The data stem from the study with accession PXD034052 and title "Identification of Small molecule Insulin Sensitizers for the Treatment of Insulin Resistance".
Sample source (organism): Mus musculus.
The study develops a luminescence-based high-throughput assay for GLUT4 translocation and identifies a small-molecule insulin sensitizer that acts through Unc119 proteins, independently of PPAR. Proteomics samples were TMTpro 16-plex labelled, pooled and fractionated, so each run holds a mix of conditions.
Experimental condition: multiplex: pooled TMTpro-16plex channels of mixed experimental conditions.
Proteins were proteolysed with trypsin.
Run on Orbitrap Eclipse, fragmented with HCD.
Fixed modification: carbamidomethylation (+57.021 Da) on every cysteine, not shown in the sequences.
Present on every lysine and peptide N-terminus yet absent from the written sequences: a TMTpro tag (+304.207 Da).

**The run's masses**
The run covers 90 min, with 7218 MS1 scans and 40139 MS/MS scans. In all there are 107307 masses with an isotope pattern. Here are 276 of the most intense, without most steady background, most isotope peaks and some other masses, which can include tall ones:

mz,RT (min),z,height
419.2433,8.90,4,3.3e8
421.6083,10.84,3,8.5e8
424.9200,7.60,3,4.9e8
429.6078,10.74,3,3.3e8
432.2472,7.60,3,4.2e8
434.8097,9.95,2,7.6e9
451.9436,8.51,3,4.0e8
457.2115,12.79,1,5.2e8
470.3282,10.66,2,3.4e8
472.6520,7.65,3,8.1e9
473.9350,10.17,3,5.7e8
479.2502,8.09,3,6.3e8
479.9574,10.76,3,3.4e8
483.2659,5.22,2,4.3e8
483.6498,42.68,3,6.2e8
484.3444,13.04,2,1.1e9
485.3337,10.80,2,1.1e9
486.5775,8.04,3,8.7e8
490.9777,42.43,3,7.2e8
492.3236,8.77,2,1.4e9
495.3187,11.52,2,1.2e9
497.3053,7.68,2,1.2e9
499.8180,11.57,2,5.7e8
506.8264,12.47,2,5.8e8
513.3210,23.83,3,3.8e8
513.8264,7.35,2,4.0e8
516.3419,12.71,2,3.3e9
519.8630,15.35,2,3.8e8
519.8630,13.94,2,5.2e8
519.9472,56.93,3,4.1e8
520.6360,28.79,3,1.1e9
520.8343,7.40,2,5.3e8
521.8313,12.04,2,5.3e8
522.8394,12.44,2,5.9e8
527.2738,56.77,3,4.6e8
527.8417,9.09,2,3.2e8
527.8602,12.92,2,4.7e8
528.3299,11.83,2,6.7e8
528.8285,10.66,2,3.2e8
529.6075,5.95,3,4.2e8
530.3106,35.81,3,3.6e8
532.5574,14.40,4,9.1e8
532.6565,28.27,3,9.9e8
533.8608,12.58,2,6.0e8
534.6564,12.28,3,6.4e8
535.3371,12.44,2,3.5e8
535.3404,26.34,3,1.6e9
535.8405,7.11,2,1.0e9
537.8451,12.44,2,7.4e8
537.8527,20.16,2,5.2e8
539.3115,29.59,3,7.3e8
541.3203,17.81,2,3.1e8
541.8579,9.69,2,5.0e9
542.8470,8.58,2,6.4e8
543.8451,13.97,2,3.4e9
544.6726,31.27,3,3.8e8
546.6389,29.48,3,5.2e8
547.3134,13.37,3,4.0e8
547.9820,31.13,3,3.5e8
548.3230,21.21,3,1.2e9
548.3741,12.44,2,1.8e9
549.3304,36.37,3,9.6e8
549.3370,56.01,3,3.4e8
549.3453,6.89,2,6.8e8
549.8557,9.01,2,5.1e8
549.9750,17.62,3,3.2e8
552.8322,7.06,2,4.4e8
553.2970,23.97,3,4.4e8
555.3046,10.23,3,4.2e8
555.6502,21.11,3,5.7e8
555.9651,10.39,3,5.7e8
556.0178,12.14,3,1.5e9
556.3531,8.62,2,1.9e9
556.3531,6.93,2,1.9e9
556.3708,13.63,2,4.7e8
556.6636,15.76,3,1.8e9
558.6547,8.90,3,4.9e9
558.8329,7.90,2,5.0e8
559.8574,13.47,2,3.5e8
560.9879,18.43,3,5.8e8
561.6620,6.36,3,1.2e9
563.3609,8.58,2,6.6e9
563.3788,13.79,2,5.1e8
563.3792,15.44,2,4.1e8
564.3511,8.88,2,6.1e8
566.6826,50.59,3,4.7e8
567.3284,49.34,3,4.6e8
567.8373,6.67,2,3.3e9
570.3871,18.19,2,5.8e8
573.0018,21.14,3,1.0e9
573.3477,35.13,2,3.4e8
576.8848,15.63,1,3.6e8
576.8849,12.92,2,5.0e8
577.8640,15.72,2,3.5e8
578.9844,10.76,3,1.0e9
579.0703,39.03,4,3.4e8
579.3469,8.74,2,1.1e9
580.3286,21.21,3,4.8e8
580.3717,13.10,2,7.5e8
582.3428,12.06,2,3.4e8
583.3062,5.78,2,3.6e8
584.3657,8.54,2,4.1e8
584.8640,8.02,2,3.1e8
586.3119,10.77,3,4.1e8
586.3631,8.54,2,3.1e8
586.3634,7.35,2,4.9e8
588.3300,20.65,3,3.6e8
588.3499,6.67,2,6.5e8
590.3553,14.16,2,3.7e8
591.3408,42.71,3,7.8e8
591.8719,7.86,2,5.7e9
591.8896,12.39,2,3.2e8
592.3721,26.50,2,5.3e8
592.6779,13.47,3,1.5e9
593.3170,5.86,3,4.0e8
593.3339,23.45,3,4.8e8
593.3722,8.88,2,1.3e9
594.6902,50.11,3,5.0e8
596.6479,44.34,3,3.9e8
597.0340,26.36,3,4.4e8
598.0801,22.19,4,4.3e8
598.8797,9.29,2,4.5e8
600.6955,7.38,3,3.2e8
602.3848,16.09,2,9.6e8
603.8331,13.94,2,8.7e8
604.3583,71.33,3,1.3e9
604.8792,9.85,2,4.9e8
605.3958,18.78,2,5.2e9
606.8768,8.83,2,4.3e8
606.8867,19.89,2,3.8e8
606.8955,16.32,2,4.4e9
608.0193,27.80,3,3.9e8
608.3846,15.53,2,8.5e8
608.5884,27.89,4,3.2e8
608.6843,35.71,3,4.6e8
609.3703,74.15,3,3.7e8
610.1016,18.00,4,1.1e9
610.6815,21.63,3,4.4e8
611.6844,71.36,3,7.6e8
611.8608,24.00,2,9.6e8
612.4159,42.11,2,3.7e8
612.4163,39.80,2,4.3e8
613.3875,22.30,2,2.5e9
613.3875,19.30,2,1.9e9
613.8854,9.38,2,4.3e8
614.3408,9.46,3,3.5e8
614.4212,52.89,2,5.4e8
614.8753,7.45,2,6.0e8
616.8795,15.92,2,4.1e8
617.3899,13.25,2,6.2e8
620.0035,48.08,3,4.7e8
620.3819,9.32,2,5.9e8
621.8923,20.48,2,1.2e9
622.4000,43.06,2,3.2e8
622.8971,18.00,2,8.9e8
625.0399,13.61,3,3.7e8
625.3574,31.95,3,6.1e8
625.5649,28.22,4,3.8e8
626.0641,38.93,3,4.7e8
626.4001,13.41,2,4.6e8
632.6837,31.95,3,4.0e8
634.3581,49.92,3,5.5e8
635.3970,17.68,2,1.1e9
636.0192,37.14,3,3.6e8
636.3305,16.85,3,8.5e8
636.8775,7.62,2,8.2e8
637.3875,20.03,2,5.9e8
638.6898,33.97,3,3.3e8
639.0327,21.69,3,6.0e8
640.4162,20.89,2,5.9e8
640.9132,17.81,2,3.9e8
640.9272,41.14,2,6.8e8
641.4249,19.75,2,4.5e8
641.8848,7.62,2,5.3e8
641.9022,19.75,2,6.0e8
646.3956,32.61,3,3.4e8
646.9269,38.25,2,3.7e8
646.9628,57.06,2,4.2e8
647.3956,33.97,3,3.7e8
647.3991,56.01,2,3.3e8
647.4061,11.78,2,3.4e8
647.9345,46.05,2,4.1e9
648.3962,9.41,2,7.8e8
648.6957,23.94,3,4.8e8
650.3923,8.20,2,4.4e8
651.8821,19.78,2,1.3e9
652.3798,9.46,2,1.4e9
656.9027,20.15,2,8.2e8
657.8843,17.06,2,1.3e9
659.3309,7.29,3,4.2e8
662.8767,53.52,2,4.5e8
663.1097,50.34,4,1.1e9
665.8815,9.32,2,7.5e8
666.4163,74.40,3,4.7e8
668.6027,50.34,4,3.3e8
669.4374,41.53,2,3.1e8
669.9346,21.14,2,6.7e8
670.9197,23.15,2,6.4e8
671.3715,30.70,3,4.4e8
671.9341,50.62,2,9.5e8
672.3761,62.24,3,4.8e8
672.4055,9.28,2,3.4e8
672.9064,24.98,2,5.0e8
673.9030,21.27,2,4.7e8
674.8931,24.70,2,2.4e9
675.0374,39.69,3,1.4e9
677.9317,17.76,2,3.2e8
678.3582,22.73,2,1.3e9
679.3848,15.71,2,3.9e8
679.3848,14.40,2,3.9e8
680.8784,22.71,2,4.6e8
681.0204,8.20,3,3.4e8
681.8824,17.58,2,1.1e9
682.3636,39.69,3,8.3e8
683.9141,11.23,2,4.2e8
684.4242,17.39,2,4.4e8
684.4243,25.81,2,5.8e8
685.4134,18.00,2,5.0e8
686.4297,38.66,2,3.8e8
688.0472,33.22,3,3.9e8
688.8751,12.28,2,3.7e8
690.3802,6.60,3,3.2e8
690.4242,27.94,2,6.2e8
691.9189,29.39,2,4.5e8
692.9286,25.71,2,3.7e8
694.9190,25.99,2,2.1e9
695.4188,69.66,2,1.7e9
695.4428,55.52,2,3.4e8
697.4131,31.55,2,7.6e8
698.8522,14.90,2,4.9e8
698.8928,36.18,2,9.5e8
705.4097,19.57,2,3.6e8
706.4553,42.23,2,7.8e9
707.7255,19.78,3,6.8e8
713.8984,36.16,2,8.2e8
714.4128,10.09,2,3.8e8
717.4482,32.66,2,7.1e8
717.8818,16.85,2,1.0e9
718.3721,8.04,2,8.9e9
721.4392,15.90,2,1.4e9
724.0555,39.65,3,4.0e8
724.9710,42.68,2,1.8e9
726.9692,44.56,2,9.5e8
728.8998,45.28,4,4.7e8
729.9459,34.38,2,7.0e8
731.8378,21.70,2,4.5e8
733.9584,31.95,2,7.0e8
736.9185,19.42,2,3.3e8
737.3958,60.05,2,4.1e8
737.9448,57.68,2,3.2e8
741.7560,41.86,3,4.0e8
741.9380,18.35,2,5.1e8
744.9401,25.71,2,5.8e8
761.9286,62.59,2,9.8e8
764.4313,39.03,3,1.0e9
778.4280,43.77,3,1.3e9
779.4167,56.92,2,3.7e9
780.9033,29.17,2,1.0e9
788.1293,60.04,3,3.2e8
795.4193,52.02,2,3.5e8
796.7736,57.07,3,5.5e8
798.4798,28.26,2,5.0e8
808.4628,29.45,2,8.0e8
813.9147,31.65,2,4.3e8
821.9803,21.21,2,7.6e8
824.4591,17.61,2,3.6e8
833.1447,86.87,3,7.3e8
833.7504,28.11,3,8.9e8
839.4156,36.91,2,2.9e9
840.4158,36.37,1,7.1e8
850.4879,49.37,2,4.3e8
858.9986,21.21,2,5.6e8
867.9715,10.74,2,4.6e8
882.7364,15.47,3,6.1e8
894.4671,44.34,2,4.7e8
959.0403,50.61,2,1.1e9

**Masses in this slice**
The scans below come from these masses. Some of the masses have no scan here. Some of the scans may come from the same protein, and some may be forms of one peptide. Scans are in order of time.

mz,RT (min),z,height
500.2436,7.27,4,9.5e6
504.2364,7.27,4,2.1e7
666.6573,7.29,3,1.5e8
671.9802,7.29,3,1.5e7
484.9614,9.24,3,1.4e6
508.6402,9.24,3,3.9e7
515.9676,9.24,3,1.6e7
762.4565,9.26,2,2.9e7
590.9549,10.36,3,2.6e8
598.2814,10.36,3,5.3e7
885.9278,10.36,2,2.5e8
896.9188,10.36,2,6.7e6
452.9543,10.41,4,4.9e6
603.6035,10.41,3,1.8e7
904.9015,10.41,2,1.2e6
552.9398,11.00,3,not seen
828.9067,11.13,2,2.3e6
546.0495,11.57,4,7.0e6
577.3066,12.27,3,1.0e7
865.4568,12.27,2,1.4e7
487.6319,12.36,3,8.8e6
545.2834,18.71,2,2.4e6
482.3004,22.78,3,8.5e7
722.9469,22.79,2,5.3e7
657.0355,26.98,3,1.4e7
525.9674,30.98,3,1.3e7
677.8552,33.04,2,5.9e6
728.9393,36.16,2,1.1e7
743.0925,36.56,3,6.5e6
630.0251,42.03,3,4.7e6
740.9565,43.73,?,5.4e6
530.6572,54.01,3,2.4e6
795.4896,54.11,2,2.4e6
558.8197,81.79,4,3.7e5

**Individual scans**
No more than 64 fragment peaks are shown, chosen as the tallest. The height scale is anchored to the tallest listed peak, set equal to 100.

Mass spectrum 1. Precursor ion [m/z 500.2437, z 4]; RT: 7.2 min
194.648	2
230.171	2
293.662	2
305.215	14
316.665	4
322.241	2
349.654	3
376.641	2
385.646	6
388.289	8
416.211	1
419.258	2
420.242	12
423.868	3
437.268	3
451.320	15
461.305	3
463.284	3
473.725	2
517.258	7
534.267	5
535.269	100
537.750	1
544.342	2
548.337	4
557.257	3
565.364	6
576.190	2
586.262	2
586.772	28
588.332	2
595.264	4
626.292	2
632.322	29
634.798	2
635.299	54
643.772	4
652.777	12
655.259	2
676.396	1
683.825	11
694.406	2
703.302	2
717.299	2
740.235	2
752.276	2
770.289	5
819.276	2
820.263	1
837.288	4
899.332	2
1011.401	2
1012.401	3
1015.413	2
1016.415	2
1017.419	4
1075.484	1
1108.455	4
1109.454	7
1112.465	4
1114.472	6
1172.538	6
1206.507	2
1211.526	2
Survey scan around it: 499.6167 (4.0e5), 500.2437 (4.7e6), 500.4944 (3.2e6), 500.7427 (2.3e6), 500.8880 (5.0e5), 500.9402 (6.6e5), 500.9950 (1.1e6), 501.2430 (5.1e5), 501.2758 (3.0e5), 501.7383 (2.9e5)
Sequence: DDPPPPEDDENK with a sodium ion in place of a proton (+21.982 Da) (unlocalised)
Estimated confidence: fairly high
Marked peaks:
- y1, 451.320
- y2, 565.364
- y4²⁺, 416.211
- y5²⁺, 473.725
- y6, 1075.484
- y7, 1172.538
- y7²⁺, 586.772
- y8²⁺, 635.299
- y9²⁺, 683.825
- b1, 420.242
- b2, 535.269
- b3, 632.322
- y2-NH3, 548.337
- y8-H2O²⁺, 626.292
- b2-H2O, 517.258
- intact tag, 305.215

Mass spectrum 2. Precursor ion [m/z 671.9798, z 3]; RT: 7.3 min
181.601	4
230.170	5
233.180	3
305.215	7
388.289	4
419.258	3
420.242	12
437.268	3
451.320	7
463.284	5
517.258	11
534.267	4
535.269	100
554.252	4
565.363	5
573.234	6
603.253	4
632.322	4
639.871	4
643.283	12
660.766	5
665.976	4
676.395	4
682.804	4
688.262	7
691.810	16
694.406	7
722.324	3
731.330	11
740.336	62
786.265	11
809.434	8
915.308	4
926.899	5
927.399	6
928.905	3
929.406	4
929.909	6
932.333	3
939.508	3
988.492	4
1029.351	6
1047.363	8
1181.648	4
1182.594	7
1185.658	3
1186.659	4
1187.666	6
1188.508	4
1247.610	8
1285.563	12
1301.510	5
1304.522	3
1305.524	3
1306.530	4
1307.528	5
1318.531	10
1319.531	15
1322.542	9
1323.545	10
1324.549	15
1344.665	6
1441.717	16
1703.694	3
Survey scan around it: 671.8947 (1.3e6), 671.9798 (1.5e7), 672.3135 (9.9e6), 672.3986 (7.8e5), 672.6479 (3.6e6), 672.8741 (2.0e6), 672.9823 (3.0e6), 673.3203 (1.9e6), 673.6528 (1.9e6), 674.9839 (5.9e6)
Compared with scan 1, this peptide measures about 15.97 Da heavier. The peaks in common include that scan's b1, b2, b3, y1 and y2. Shifted by that mass, divided by the ion's charge: that scan's y7 to 1188.508, y8²⁺ to 643.283, y9²⁺ to 691.810.
Sequence: DDPPPPEDDENK plus a calcium ion in place of two protons (+37.947 Da), site not determined
Estimated confidence: fairly high
Marked peaks:
- y1, 451.320
- y2, 565.363
- y3, 694.406
- y4, 809.434
- y7, 1188.508
- y8, 1285.563
- y8²⁺, 643.283
- y9²⁺, 691.810
- y10²⁺, 740.336
- b1, 420.242
- b2, 535.269
- b3, 632.322
- y3-H2O, 676.395
- y9-H2O²⁺, 682.804
- y10-H2O²⁺, 731.330
- b2-H2O, 517.258
- parent-H2O³⁺, 665.976
- intact tag, 305.215

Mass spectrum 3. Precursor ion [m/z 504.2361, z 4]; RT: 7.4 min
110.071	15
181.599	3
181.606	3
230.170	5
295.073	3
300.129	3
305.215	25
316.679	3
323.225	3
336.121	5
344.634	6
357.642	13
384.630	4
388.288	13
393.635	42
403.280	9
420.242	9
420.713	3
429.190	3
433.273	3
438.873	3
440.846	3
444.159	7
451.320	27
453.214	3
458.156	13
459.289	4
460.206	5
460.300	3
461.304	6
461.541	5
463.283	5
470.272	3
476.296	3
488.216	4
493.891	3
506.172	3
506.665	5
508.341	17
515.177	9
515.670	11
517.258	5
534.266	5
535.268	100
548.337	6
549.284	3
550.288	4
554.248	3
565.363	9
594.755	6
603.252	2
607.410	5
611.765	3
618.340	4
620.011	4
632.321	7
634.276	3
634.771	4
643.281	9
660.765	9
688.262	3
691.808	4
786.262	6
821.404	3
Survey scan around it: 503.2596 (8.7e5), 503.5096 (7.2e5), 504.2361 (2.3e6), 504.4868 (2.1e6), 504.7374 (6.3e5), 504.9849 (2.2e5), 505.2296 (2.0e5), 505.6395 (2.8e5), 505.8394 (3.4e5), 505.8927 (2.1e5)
The same neutral mass as scan 2, in a different charge state and at about the same time. Recurring here: scan 2's b1, b2, b3, y1, y2, y8²⁺ and y9²⁺.
Sequence: DDPPPPEDDENK with a calcium ion in place of two protons (+37.947 Da) (unlocalised)
Estimated confidence: fairly high
Marked peaks:
- y1, 451.320
- y2, 565.363
- y7²⁺, 594.755
- y8²⁺, 643.281
- y9²⁺, 691.808
- b1, 420.242
- b2, 535.268
- b3, 632.321
- y2-NH3, 548.337
- y8-H2O²⁺, 634.276
- y8-NH3²⁺, 634.771
- b2-H2O, 517.258
- intact tag, 305.215

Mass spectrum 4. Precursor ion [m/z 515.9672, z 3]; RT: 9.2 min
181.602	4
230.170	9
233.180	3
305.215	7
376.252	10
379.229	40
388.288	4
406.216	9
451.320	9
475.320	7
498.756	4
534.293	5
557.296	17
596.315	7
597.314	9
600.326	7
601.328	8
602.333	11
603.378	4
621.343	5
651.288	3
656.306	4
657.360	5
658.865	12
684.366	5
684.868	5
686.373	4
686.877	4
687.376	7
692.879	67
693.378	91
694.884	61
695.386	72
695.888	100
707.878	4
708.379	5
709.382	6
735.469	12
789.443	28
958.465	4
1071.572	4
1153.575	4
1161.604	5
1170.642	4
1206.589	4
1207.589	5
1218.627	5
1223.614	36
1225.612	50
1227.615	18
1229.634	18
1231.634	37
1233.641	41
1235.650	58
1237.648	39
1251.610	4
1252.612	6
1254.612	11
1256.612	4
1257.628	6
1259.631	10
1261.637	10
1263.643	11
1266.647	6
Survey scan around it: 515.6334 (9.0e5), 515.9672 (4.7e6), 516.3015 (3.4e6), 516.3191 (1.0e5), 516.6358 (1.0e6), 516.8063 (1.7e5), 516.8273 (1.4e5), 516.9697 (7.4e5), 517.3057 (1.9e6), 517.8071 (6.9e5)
Sequence: AVQADGQVK plus a sodium ion in place of a proton (+21.982 Da), site not determined
Estimated confidence: very low
Marked peaks:
- y1, 451.320
- y4, 735.469
- y7, 1071.572
- y8, 1170.642
- b1, 376.252
- b2, 475.320
- b3, 603.378
- intact tag, 305.215

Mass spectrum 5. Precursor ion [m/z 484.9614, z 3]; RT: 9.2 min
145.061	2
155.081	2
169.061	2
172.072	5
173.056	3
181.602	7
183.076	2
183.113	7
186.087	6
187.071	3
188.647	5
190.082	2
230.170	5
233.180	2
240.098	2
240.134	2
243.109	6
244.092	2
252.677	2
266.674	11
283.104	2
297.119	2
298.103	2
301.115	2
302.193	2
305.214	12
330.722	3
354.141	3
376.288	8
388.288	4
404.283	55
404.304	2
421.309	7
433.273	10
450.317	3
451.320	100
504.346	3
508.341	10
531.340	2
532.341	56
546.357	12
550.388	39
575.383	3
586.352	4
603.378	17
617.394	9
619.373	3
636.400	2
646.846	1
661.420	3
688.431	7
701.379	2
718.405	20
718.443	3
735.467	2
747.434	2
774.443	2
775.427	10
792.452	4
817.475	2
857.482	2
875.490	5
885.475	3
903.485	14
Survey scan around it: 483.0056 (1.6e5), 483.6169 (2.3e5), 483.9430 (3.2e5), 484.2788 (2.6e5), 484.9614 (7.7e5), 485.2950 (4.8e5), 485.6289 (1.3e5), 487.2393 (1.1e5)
Sequence: VQADGQVK
Estimated confidence: high
Marked peaks:
- y1, 451.320
- y2, 550.388
- y4, 735.467
- b1, 404.283
- b2, 532.341
- b3, 603.378
- b4, 718.405
- b5, 775.427
- b6, 903.485
- y3-NH3, 661.420
- y4-NH3, 718.443
- b3-NH3, 586.352
- b4-NH3, 701.379
- b6-H2O, 885.475
- a1, 376.288
- a2, 504.346
- a3, 575.383
- a5, 747.434
- a6, 875.490
- internal-DG-CO, 145.061
- internal-DG, 173.056
- internal-GQ, 186.087
- internal-AD, 187.071
- internal-ADG, 244.092
- internal-DGQ, 301.115
- intact tag, 305.214

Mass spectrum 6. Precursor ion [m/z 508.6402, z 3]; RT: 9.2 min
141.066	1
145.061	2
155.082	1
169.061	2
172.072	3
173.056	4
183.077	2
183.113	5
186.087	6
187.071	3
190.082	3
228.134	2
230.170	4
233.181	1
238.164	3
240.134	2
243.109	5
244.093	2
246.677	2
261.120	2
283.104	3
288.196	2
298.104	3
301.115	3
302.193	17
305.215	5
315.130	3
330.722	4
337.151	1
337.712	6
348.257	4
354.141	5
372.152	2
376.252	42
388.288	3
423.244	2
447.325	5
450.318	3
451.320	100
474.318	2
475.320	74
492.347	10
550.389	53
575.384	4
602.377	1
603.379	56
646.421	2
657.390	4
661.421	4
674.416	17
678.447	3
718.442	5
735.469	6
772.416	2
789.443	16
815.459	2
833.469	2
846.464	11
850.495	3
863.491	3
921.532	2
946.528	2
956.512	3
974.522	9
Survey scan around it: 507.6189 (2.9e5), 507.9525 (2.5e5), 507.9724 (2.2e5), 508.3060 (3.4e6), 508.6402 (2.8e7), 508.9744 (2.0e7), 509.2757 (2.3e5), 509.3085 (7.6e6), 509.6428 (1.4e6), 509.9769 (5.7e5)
Relative to scan 5, the neutral mass is about 71.04 Da heavier. The two peak together, so the shorter may have broken off the longer in the ion source. Recurring here: that scan's y1, y2 and y4. Shifted by that mass: scan 5's b1 to 475.320 (b2 here), b2 to 603.379 (b3 here), b3 to 674.416 (b4 here), b4 to 789.443 (b5 here), b5 to 846.464 (b6 here).
Sequence: AVQADGQVK
Estimated confidence: high
Marked peaks:
- y1, 451.320
- y2, 550.389
- y3, 678.447
- y4, 735.469
- y5, 850.495
- y6, 921.532
- b1, 376.252
- b2, 475.320
- b3, 603.379
- b4, 674.416
- b5, 789.443
- b6, 846.464
- b7, 974.522
- y3-NH3, 661.421
- y4-NH3, 718.442
- y5-NH3, 833.469
- b4-NH3, 657.390
- b5-NH3, 772.416
- b7-H2O, 956.512
- a1, 348.257
- a2, 447.325
- a3, 575.384
- a4, 646.421
- a7, 946.528
- internal-DG-CO, 145.061
- internal-DG, 173.056
- internal-GQ, 186.087
- internal-AD, 187.071
- internal-VQ, 228.134
- internal-ADG, 244.093
- internal-DGQ, 301.115
- internal-QAD, 315.130
- internal-QADG, 372.152
- intact tag, 305.215

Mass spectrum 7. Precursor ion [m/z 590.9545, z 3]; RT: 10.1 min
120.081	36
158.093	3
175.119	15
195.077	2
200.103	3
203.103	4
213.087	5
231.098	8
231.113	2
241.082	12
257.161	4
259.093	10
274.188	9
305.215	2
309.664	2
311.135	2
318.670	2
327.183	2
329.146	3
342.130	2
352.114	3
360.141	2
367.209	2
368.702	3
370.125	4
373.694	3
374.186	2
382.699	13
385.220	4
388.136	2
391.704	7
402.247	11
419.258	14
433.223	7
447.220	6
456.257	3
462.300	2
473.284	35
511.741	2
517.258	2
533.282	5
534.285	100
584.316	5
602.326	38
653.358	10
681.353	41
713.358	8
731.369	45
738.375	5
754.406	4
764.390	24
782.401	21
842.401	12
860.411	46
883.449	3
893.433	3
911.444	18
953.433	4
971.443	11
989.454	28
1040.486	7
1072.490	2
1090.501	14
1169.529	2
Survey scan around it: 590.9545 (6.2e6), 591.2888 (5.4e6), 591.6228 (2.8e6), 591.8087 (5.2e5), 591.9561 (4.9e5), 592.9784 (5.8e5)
Sequence: NDFTEEEEAQVR
Estimated confidence: high
Marked peaks:
- y1, 175.119
- y2, 274.188
- y3, 402.247
- y4, 473.284
- y5, 602.326
- y6, 731.369
- y7, 860.411
- y8, 989.454
- y9, 1090.501
- b1, 419.258
- b2, 534.285
- b3, 681.353
- b4, 782.401
- b5, 911.444
- b6, 1040.486
- b7, 1169.529
- y1-NH3, 158.093
- y2-NH3, 257.161
- y3-NH3, 385.220
- y4-NH3, 456.257
- y5-H2O, 584.316
- y6-H2O, 713.358
- y7-H2O, 842.401
- y8-H2O, 971.443
- y9-H2O, 1072.490
- b2-NH3, 517.258
- b4-H2O, 764.390
- b5-H2O, 893.433
- a3, 653.358
- a4, 754.406
- a5, 883.449
- internal-AQ, 200.103
- internal-TE-CO, 203.103
- internal-TE-H2O, 213.087
- internal-TE, 231.098
- internal-EE-H2O, 241.082
- internal-EE, 259.093
- internal-EAQ-H2O, 311.135
- internal-EAQ, 329.146
- internal-TEE-H2O, 342.130
- internal-TEE, 360.141
- internal-EEE-H2O, 370.125
- internal-EEE, 388.136
- immonium F, 120.081
- intact tag, 305.215

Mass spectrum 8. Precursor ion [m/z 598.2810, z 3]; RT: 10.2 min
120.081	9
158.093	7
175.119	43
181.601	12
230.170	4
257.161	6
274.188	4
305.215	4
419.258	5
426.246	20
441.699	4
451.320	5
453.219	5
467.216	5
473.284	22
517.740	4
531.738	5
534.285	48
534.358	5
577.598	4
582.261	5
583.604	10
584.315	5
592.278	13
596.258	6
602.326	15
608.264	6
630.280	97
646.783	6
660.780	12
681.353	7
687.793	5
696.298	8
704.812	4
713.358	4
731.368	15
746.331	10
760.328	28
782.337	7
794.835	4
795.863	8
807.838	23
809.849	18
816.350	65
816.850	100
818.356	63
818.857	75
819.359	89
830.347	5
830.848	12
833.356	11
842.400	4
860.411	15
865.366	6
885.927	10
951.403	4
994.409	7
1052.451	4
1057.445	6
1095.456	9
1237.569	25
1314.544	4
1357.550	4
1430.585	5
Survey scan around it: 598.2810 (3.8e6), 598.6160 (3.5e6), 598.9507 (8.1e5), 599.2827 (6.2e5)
Compared with scan 7, the neutral mass is about 21.98 Da heavier. Shared peaks include that scan's b2, b3, y1, y2, y4, y5, y6 and y7.
Sequence: NDFTEEEEAQVR and a sodium ion in place of a proton (+21.982 Da), position not fixed by the fragments
Estimated confidence: fairly high
Marked peaks:
- y1, 175.119
- y2, 274.188
- y4, 473.284
- y5, 602.326
- y6, 731.368
- y7, 860.411
- y10²⁺, 630.280
- y11²⁺, 687.793
- b1, 419.258
- b2, 534.285
- b3, 681.353
- y1-NH3, 158.093
- y2-NH3, 257.161
- y5-H2O, 584.315
- y6-H2O, 713.358
- y7-H2O, 842.400
- y8-NH3, 994.409
- y9-NH3, 1095.456
- y11-NH3, 1357.550
- parent-H2O³⁺, 592.278
- immonium F, 120.081
- intact tag, 305.215

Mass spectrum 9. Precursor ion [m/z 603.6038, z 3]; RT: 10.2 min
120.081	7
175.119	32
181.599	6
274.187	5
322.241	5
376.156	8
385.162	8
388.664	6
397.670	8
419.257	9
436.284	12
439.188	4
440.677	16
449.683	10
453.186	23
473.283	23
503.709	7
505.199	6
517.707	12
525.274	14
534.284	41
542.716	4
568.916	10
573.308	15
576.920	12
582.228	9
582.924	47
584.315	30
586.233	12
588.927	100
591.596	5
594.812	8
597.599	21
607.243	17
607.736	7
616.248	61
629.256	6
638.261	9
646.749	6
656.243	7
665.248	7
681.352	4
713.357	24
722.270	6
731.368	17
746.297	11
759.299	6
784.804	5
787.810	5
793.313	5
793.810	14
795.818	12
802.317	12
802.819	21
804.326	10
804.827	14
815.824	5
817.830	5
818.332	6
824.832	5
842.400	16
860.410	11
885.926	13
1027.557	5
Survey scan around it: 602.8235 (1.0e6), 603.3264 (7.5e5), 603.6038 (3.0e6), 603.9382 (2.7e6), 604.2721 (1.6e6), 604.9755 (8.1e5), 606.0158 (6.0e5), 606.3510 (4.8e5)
Relative to scan 7, the neutral mass is about 37.95 Da heavier. Recurring here: that scan's b1, b2, b3, y1, y2 and y4.
Sequence: NDFTEEEEAQVR with a calcium ion in place of two protons (+37.947 Da) (unlocalised)
Estimated confidence: fairly high
Marked peaks:
- y1, 175.119
- y2, 274.187
- y4, 473.283
- y6²⁺, 385.162
- y7²⁺, 449.683
- y10²⁺, 638.261
- b1, 419.257
- b2, 534.284
- b3, 681.352
- y6-H2O²⁺, 376.156
- y7-H2O²⁺, 440.677
- y8-H2O²⁺, 505.199
- y10-H2O²⁺, 629.256
- parent-H2O³⁺, 597.599
- immonium F, 120.081

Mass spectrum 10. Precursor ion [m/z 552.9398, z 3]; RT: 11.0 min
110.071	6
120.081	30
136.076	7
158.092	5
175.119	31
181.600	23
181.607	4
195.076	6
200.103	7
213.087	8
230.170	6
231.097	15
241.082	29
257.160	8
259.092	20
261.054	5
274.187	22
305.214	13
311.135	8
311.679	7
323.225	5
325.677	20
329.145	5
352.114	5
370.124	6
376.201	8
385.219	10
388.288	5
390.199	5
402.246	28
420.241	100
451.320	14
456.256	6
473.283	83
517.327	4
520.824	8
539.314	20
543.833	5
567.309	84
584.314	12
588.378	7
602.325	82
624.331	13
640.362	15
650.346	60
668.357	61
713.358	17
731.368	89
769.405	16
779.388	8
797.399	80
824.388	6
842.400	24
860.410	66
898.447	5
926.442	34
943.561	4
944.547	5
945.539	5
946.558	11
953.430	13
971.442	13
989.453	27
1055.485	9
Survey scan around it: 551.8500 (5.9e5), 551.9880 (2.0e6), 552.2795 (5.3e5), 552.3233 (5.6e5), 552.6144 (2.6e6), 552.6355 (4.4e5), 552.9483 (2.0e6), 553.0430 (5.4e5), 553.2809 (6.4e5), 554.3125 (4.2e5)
Against scan 7, the neutral mass is about 114.04 Da lighter. The peaks in common include that scan's y1, y2, y3, y4, y5, y6, y7 and y8. Moved by the same mass: that scan's b2 to 420.241 (b1 here), b3 to 567.309 (b2 here), b4 to 668.357 (b3 here), b5 to 797.399 (b4 here), b6 to 926.442 (b5 here).
Sequence: DFTEEEEAQVR
Estimated confidence: high
Marked peaks:
- y1, 175.119
- y2, 274.187
- y3, 402.246
- y4, 473.283
- y5, 602.325
- y6, 731.368
- y7, 860.410
- y8, 989.453
- b1, 420.241
- b2, 567.309
- b3, 668.357
- b4, 797.399
- b5, 926.442
- b6, 1055.485
- y1-NH3, 158.092
- y2-NH3, 257.160
- y3-NH3, 385.219
- y4-NH3, 456.256
- y5-H2O, 584.314
- y6-H2O, 713.358
- y7-H2O, 842.400
- y8-H2O, 971.442
- b3-H2O, 650.346
- b4-H2O, 779.388
- a2, 539.314
- a3, 640.362
- a4, 769.405
- a5, 898.447
- internal-AQ, 200.103
- internal-TE-H2O, 213.087
- internal-TE, 231.097
- internal-EE-H2O, 241.082
- internal-EE, 259.092
- internal-EAQ-H2O, 311.135
- internal-EAQ, 329.145
- immonium F, 120.081
- intact tag, 305.214

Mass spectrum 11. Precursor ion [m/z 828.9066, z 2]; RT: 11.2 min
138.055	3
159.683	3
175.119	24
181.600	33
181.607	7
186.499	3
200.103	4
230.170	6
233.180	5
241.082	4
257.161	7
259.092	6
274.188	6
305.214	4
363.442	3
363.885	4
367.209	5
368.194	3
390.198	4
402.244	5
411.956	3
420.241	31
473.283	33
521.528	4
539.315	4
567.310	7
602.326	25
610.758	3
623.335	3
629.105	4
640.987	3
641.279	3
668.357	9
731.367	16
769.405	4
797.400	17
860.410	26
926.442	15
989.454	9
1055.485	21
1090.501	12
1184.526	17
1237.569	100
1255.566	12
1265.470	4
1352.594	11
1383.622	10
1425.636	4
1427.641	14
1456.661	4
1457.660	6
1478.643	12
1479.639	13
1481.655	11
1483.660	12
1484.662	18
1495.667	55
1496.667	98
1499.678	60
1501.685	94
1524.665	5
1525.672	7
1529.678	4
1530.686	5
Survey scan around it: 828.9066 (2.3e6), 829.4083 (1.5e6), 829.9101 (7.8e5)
The same neutral mass as scan 10, in a different charge state and at about the same time. Recurring here: that scan's y1, y2, y3, y4, y5, y6, y7 and y8.
Sequence: DFTEEEEAQVR
Estimated confidence: high
Marked peaks:
- y1, 175.119
- y2, 274.188
- y3, 402.244
- y4, 473.283
- y5, 602.326
- y6, 731.367
- y7, 860.410
- y8, 989.454
- y9, 1090.501
- y10, 1237.569
- b1, 420.241
- b2, 567.310
- b3, 668.357
- b4, 797.400
- b5, 926.442
- b6, 1055.485
- b7, 1184.526
- b8, 1255.566
- b9, 1383.622
- y2-NH3, 257.161
- a2, 539.315
- a4, 769.405
- internal-AQ, 200.103
- internal-EE-H2O, 241.082
- internal-EE, 259.092
- intact tag, 305.214

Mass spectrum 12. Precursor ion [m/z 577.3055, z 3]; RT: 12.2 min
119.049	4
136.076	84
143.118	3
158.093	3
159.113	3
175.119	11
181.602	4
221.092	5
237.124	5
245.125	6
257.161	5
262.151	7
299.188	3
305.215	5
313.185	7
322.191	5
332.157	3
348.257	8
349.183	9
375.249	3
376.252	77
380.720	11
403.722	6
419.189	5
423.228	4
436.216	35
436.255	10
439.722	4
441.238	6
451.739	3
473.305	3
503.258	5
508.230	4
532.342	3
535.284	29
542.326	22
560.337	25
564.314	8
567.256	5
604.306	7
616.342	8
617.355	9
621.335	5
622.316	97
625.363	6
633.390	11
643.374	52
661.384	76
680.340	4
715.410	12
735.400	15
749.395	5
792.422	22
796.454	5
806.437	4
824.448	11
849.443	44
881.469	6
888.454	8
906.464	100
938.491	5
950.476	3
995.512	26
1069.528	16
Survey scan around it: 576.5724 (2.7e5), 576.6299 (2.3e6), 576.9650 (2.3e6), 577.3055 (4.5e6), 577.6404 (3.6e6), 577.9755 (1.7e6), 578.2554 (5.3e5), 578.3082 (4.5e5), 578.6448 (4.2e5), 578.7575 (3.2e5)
Sequence: APSTYGGGLSVSSSR
Estimated confidence: high
Marked peaks:
- y1, 175.119
- y2, 262.151
- y3, 349.183
- y4, 436.216
- y5, 535.284
- y6, 622.316
- y7, 735.400
- y8, 792.422
- y9, 849.443
- y10, 906.464
- y11, 1069.528
- b1, 376.252
- b2, 473.305
- b3, 560.337
- b4, 661.384
- b5, 824.448
- b6, 881.469
- b7, 938.491
- b8, 995.512
- y1-NH3, 158.093
- y2-NH3, 245.125
- y3-NH3, 332.157
- y4-NH3, 419.189
- y6-H2O, 604.306
- y10-H2O, 888.454
- b3-H2O, 542.326
- b4-H2O, 643.374
- b5-H2O, 806.437
- a1, 348.257
- a3, 532.342
- a4, 633.390
- a5, 796.454
- internal-YG, 221.092
- immonium Y, 136.076
- intact tag, 305.215
Likely co-fragmented peptide: MQGQEAVLAM[Oxidation]SSR [z=3] - b2 564.314, y5 567.256, b3 621.335, y6 680.340, b4 749.395

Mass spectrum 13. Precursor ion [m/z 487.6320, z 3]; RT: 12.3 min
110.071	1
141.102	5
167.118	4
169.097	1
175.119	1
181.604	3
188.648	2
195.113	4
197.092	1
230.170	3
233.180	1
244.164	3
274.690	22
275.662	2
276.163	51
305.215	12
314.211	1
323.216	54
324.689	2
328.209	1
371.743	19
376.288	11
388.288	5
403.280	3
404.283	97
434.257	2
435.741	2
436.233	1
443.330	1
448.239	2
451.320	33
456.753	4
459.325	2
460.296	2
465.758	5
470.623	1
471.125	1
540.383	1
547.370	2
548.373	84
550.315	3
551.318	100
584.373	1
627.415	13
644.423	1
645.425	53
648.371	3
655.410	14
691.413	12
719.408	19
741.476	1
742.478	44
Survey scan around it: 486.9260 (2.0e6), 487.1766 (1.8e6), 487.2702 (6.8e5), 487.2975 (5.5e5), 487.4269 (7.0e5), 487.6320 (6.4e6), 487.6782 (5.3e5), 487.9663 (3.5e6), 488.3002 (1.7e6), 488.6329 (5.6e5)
Sequence: VM[Oxidation]PAPPPK
Estimated confidence: high
Marked peaks:
- y1, 451.320
- y2, 548.373
- y2²⁺, 274.690
- y3, 645.425
- y3²⁺, 323.216
- y4, 742.478
- y4²⁺, 371.743
- b1, 404.283
- b2, 551.318
- b3, 648.371
- b4, 719.408
- y3-H2O, 627.415
- b3-CH4SO, 584.373
- b4-CH4SO, 655.410
- a1, 376.288
- a4, 691.413
- internal-PA-CO, 141.102
- internal-PP-CO, 167.118
- internal-PA, 169.097
- internal-PP, 195.113
- intact tag, 305.215

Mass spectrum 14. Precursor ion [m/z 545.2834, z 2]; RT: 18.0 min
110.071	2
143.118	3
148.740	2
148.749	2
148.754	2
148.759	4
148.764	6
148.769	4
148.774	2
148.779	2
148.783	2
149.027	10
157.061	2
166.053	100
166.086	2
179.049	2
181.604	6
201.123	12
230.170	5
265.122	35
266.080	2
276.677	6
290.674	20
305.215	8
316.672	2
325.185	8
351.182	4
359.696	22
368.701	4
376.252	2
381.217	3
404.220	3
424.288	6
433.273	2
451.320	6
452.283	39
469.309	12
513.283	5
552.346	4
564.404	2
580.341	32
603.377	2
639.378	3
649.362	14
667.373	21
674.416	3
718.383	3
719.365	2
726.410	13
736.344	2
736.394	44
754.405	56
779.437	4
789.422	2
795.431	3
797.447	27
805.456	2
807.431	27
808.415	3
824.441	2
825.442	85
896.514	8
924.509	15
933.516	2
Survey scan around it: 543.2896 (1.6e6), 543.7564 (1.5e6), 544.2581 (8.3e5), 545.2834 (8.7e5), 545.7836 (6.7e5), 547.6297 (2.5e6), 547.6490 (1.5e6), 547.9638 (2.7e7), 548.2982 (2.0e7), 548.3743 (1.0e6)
Sequence: FQSSAVM[Oxidation]
Estimated confidence: high
Marked peaks:
- y1, 166.053
- y2, 265.122
- b1, 452.283
- b2, 580.341
- b3, 667.373
- b4, 754.405
- b5, 825.442
- b6, 924.509
- y2-CH4SO, 201.123
- b3-H2O, 649.362
- b4-H2O, 736.394
- b5-H2O, 807.431
- b5-NH3, 808.415
- a1, 424.288
- a2, 552.346
- a3, 639.378
- a4, 726.410
- a5, 797.447
- a6, 896.514
- parent-CH4SO²⁺, 513.283
- intact tag, 305.215

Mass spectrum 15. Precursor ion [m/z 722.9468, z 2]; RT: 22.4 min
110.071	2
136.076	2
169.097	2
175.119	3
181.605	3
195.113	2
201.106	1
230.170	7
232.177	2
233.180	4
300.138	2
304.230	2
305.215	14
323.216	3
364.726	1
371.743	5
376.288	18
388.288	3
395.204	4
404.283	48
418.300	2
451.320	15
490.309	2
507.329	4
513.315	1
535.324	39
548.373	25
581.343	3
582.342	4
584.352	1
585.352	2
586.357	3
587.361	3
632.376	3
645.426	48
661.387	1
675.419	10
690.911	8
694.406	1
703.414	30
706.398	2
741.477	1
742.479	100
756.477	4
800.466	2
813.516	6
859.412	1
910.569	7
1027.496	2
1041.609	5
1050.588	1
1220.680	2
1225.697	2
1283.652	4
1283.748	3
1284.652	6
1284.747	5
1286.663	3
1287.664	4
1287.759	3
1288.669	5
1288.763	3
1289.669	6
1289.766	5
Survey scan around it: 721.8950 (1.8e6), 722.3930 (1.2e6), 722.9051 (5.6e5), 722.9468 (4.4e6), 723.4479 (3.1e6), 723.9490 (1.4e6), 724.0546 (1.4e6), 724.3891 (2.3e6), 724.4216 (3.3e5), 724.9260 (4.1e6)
Against scan 13, this peptide measures about 16.00 Da lighter. Recurring here: that scan's b1, y1, y2, y3, y4 and y4²⁺. Moved by the same mass: that scan's b2 to 535.324, b3 to 632.376, b4 to 703.414.
Sequence: VMPAPPPK
Estimated confidence: high
Marked peaks:
- y1, 451.320
- y2, 548.373
- y3, 645.426
- y4, 742.479
- y4²⁺, 371.743
- y5, 813.516
- y6, 910.569
- y7, 1041.609
- b1, 404.283
- b2, 535.324
- b3, 632.376
- b4, 703.414
- b5, 800.466
- a1, 376.288
- a2, 507.329
- a4, 675.419
- internal-PA, 169.097
- internal-PP, 195.113
- internal-MPA, 300.138
- intact tag, 305.215

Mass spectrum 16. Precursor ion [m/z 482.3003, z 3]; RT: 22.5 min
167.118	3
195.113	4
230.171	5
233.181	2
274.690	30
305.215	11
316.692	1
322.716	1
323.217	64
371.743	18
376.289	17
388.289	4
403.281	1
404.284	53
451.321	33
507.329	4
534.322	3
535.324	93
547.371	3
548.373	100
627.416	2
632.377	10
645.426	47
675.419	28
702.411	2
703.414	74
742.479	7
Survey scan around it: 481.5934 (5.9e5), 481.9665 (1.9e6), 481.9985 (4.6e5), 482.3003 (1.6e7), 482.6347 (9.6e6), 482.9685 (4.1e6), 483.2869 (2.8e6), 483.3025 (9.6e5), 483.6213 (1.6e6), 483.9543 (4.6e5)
Same neutral mass as scan 15, at another charge and at about the same time. Recurring here: that scan's b2, b3, b4, y1, y2, y3, y4 and y4²⁺.
Sequence: VMPAPPPK
Estimated confidence: high
Marked peaks:
- y1, 451.321
- y2, 548.373
- y2²⁺, 274.690
- y3, 645.426
- y3²⁺, 323.217
- y4, 742.479
- y4²⁺, 371.743
- b1, 404.284
- b2, 535.324
- b3, 632.377
- b4, 703.414
- y3-H2O, 627.416
- a1, 376.289
- a2, 507.329
- a4, 675.419
- internal-PP-CO, 167.118
- internal-PP, 195.113
- intact tag, 305.215

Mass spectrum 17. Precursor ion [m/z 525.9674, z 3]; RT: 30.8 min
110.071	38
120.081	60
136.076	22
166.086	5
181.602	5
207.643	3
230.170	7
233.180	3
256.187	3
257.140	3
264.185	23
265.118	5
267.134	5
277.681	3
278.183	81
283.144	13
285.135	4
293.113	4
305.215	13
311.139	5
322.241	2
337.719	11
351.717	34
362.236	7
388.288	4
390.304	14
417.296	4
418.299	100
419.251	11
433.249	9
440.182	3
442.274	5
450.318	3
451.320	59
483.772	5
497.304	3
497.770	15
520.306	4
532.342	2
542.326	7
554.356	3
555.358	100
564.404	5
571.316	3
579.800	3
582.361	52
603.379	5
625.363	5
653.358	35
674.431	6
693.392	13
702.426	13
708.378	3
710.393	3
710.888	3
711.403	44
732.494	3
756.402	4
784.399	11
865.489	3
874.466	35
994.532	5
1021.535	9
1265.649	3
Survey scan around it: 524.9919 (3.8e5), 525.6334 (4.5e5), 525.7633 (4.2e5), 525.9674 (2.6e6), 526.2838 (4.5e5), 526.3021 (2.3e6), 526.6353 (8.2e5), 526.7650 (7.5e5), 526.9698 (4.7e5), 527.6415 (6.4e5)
Sequence: LHFYEMK
Estimated confidence: high
Marked peaks:
- y1, 451.320
- y2, 582.361
- y3, 711.403
- y4, 874.466
- y5, 1021.535
- y6²⁺, 579.800
- b1, 418.299
- b2, 555.358
- b2²⁺, 278.183
- b3, 702.426
- b3²⁺, 351.717
- b4, 865.489
- b4²⁺, 433.249
- b5, 994.532
- b5²⁺, 497.770
- y3-H2O, 693.392
- a1, 390.304
- a3, 674.431
- internal-HF-CO, 257.140
- internal-YE-CO, 265.118
- internal-FY-CO, 283.144
- internal-HF, 285.135
- internal-YE, 293.113
- internal-FY, 311.139
- internal-FYE, 440.182
- immonium H, 110.071
- immonium F, 120.081
- immonium Y, 136.076
- intact tag, 305.215

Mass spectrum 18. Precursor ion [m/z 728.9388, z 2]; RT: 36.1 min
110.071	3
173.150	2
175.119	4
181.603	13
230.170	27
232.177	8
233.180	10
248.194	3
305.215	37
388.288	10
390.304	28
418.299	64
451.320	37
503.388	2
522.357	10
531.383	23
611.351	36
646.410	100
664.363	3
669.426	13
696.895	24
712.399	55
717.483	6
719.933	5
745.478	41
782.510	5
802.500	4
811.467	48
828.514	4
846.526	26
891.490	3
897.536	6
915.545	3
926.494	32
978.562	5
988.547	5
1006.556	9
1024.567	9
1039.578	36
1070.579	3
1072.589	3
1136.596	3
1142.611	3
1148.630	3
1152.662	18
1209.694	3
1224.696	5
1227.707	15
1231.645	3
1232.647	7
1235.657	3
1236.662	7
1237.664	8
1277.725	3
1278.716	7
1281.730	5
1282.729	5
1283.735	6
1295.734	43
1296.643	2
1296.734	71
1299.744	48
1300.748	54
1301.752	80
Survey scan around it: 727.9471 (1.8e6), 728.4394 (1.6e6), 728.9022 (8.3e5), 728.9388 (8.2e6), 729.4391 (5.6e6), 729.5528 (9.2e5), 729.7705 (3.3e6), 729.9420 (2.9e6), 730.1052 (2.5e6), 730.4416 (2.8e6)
Sequence: LLDVTCK
Estimated confidence: high
Marked peaks:
- y1, 451.320
- y2, 611.351
- y3, 712.399
- y4, 811.467
- y5, 926.494
- y6, 1039.578
- b1, 418.299
- b2, 531.383
- b3, 646.410
- b4, 745.478
- b5, 846.526
- b6, 1006.556
- b5-H2O, 828.514
- b6-H2O, 988.547
- a1, 390.304
- a2, 503.388
- a4, 717.483
- a6, 978.562
- parent-H2O²⁺, 719.933
- intact tag, 305.215

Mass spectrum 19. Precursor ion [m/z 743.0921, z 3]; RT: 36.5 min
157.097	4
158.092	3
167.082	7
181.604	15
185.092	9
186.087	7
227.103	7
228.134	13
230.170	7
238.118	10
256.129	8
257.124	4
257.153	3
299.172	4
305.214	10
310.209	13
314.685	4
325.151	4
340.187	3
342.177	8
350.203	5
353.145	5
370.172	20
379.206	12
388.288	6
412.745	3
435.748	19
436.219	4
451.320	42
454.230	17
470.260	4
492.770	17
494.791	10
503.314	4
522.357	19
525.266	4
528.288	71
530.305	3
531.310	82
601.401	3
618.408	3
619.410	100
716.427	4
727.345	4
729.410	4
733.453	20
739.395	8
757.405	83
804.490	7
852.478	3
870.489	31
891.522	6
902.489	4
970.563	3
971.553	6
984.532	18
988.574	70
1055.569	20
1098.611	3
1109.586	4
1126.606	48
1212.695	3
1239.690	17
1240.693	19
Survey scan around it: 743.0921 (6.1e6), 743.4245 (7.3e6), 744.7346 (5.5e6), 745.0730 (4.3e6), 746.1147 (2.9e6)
Sequence: PEPELNAAIPSANPAK
Estimated confidence: high
Marked peaks:
- y1, 451.320
- y2, 522.357
- y3, 619.410
- y3²⁺, 310.209
- y4, 733.453
- y5, 804.490
- y6, 891.522
- y7, 988.574
- y7²⁺, 494.791
- b2, 531.310
- b4, 757.405
- b5, 870.489
- b6, 984.532
- b7, 1055.569
- b8, 1126.606
- b9, 1239.690
- y3-H2O, 601.401
- y4-NH3, 716.427
- y7-H2O, 970.563
- y7-NH3, 971.553
- b4-H2O, 739.395
- b5-H2O, 852.478
- b8-NH3, 1109.586
- a2, 503.314
- a4, 729.410
- a8, 1098.611
- internal-PS-CO, 157.097
- internal-NA-CO, 158.092
- internal-PS-H2O, 167.082
- internal-PS, 185.092
- internal-NA, 186.087
- internal-EP, 227.103
- internal-LN, 228.134
- internal-PSA-H2O, 238.118
- internal-PSA, 256.129
- internal-NAA, 257.124
- internal-LNA, 299.172
- internal-PEL, 340.187
- internal-PSAN, 370.172
- internal-PELN, 454.230
- internal-PELNA, 525.266
- intact tag, 305.214
- b9 iso1, 1240.693

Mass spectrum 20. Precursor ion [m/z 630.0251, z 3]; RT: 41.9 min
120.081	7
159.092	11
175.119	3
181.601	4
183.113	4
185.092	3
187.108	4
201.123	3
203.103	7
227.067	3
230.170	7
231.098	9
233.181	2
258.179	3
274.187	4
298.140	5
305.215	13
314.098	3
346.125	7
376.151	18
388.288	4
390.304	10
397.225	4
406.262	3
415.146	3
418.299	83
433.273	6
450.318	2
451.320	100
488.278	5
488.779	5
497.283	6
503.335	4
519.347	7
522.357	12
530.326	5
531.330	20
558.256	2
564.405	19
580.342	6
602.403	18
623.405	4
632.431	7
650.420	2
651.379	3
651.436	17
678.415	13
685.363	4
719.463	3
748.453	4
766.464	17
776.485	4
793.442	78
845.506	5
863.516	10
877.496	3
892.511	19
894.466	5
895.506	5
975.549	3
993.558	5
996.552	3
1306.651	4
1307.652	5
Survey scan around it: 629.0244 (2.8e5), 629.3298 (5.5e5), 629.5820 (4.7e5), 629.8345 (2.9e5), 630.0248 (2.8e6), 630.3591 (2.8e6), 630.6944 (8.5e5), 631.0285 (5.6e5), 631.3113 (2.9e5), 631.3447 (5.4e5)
Sequence: LPYDVTEDSIK
Estimated confidence: high
Marked peaks:
- y1, 451.320
- y2, 564.405
- y3, 651.436
- y4, 766.464
- y5, 895.506
- y6, 996.552
- b1, 418.299
- b3, 678.415
- b4, 793.442
- b5, 892.511
- b6, 993.558
- y4-H2O, 748.453
- y5-H2O, 877.496
- b6-H2O, 975.549
- b9-H2O, 1306.651
- a1, 390.304
- a3, 650.420
- internal-VT-H2O, 183.113
- internal-VT, 201.123
- internal-TE-CO, 203.103
- internal-TE, 231.098
- internal-TED, 346.125
- internal-PYD, 376.151
- intact tag, 305.215
- b9-H2O iso1, 1307.652

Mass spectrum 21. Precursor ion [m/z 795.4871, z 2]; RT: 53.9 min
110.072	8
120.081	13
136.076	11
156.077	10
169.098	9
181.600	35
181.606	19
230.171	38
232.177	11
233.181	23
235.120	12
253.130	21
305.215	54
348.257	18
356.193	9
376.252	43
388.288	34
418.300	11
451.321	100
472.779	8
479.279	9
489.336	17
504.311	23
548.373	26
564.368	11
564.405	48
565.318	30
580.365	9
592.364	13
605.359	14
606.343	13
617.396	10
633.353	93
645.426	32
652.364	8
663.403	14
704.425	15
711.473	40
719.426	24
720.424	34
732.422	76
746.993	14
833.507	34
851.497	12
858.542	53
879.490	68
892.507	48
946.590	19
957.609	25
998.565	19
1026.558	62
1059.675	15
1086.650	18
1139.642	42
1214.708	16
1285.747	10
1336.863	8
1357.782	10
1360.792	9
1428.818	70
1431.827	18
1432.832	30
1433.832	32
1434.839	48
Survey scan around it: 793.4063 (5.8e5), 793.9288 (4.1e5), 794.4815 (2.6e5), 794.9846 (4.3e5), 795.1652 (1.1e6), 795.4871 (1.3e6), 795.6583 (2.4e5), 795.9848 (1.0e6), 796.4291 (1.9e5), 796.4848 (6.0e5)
Sequence: AQEVFFLK
Estimated confidence: fairly high
Marked peaks:
- y1, 451.321
- y2, 564.405
- y3, 711.473
- y4, 858.542
- y5, 957.609
- y6, 1086.650
- y7, 1214.708
- b1, 376.252
- b2, 504.311
- b3, 633.353
- b4, 732.422
- b5, 879.490
- b6, 1026.558
- b7, 1139.642
- a1, 348.257
- a3, 605.359
- a4, 704.425
- a5, 851.497
- a6, 998.565
- immonium F, 120.081
- intact tag, 305.215

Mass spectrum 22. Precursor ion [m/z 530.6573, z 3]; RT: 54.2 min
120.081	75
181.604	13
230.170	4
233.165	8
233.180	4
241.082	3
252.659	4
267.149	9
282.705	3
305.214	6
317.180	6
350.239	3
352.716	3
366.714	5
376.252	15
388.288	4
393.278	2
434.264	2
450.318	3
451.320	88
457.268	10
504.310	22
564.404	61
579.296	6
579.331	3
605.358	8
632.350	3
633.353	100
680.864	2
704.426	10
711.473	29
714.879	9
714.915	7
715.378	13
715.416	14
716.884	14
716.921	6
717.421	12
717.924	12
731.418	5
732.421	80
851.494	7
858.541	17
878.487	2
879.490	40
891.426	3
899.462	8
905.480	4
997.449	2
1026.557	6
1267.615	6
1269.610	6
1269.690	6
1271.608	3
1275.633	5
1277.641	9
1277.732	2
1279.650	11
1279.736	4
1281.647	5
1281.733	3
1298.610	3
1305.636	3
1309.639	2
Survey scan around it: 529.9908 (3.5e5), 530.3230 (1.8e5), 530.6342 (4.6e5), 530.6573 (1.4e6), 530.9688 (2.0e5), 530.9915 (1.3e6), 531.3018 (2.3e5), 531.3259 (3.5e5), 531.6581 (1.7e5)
Same neutral mass as scan 21, at another charge and at about the same time. Recurring here: scan 21's b3, b4, b5, b6, y1, y2, y3 and y4.
Sequence: AQEVFFLK
Estimated confidence: high
Marked peaks:
- y1, 451.320
- y2, 564.404
- y2²⁺, 282.705
- y3, 711.473
- y4, 858.541
- b1, 376.252
- b2, 504.310
- b3, 633.353
- b4, 732.421
- b5, 879.490
- b6, 1026.557
- a3, 605.358
- a4, 704.426
- a5, 851.494
- immonium F, 120.081
- intact tag, 305.214

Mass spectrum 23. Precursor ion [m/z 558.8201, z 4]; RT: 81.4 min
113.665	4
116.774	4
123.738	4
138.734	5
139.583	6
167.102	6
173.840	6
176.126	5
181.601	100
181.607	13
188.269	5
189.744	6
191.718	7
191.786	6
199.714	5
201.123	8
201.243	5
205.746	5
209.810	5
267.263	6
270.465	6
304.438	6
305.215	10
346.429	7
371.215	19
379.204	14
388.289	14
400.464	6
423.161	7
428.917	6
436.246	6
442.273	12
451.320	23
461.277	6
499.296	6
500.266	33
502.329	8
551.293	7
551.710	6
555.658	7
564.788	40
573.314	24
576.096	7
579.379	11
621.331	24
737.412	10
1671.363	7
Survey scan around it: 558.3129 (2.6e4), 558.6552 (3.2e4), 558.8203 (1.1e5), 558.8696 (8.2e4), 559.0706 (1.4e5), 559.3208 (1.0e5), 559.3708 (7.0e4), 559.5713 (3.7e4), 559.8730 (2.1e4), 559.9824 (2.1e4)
Sequence: HMPSLEELAEVLQK
Estimated confidence: high
Marked peaks:
- y1, 451.320
- y2, 579.379
- b1, 442.273
- b2, 573.314
- b4²⁺, 379.204
- b6²⁺, 500.266
- b7²⁺, 564.788
- b8²⁺, 621.331
- intact tag, 305.215

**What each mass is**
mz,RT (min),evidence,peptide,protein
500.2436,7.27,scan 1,"DDPPPPEDDENK, carrying a sodium ion in place of a proton (+21.982 Da) at an undetermined site",Skp1
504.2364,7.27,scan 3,"DDPPPPEDDENK plus a calcium ion in place of two protons (+37.947 Da), site not determined",Skp1
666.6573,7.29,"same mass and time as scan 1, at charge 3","DDPPPPEDDENK, carrying a sodium ion in place of a proton (+21.982 Da) at an undetermined site",Skp1
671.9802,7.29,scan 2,DDPPPPEDDENK + a calcium ion in place of two protons (+37.947 Da) (site open),Skp1
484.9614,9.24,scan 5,VQADGQVK,Pdcd6ip
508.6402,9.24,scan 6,AVQADGQVK,Pdcd6ip
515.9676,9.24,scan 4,AVQADGQVK with a sodium ion in place of a proton (+21.982 Da) (unlocalised) (only a guess),"Pdcd6ip, if the peptide is right"
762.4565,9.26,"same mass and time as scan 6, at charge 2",AVQADGQVK,Pdcd6ip
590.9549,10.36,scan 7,NDFTEEEEAQVR,Skp1
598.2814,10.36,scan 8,"NDFTEEEEAQVR, carrying a sodium ion in place of a proton (+21.982 Da) at an undetermined site",Skp1
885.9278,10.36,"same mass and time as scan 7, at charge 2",NDFTEEEEAQVR,Skp1
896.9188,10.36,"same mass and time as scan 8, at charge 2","NDFTEEEEAQVR, carrying a sodium ion in place of a proton (+21.982 Da) at an undetermined site",Skp1
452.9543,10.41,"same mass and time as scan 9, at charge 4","NDFTEEEEAQVR plus a calcium ion in place of two protons (+37.947 Da), site not determined",Skp1
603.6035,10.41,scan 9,"NDFTEEEEAQVR and a calcium ion in place of two protons (+37.947 Da), position not fixed by the fragments",Skp1
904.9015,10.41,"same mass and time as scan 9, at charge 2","NDFTEEEEAQVR, carrying a calcium ion in place of two protons (+37.947 Da) at an undetermined site",Skp1
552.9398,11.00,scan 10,DFTEEEEAQVR,Skp1
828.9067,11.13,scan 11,DFTEEEEAQVR,Skp1
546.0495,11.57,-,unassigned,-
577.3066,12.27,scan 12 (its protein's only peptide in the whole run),APSTYGGGLSVSSSR,"KRT14 of Homo sapiens (or a close relative), a contaminant (rests on one peptide)"
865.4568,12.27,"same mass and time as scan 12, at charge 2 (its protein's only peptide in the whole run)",APSTYGGGLSVSSSR,"KRT14 of Homo sapiens (or a close relative), a contaminant (rests on one peptide)"
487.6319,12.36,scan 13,VM[Oxidation]PAPPPK,Eif4b
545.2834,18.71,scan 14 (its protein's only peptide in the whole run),FQSSAVM[Oxidation],H3c1 (or a close relative) (rests on one peptide)
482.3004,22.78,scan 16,VMPAPPPK,Eif4b
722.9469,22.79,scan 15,VMPAPPPK,Eif4b
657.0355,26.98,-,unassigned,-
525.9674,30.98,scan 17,LHFYEMK,Ester hydrolase C11orf54 homolog (Q91V76)
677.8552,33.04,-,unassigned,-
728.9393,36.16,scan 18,LLDVTCK,Skp1
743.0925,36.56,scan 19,PEPELNAAIPSANPAK,Pdcd6ip
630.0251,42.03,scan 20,LPYDVTEDSIK,Eif4b
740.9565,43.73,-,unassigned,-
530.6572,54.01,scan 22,AQEVFFLK,Pdcd6ip
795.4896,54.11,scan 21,AQEVFFLK,Pdcd6ip
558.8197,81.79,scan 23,HMPSLEELAEVLQK,Ester hydrolase C11orf54 homolog (Q91V76)

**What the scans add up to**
- Scans 1, 2, 3, 7, 8, 9, 10, 11 and 18: 4 peptides of S-phase kinase-associated protein 1 (Skp1, Q9WTX5). These scans cover residues 67-78, 115-121 and 143-154 of its 163 residues.
- Scans 5, 6, 19, 21 and 22: 4 peptides of Programmed cell death 6-interacting protein (Pdcd6ip, Q9WU78). These scans cover residues 195-202, 502-510 and 526-541 of its 869 residues. Scan 4 may belong here too.
- Scans 13, 15, 16 and 20: 2 peptides of Eukaryotic translation initiation factor 4B (Eif4b, Q8BGD9). These scans cover residues 103-113 and 473-480 of its 611 residues.
- Scans 17 and 23: 2 peptides of Ester hydrolase C11orf54 homolog (Q91V76). These scans cover residues 9-22 and 238-244 of its 315 residues.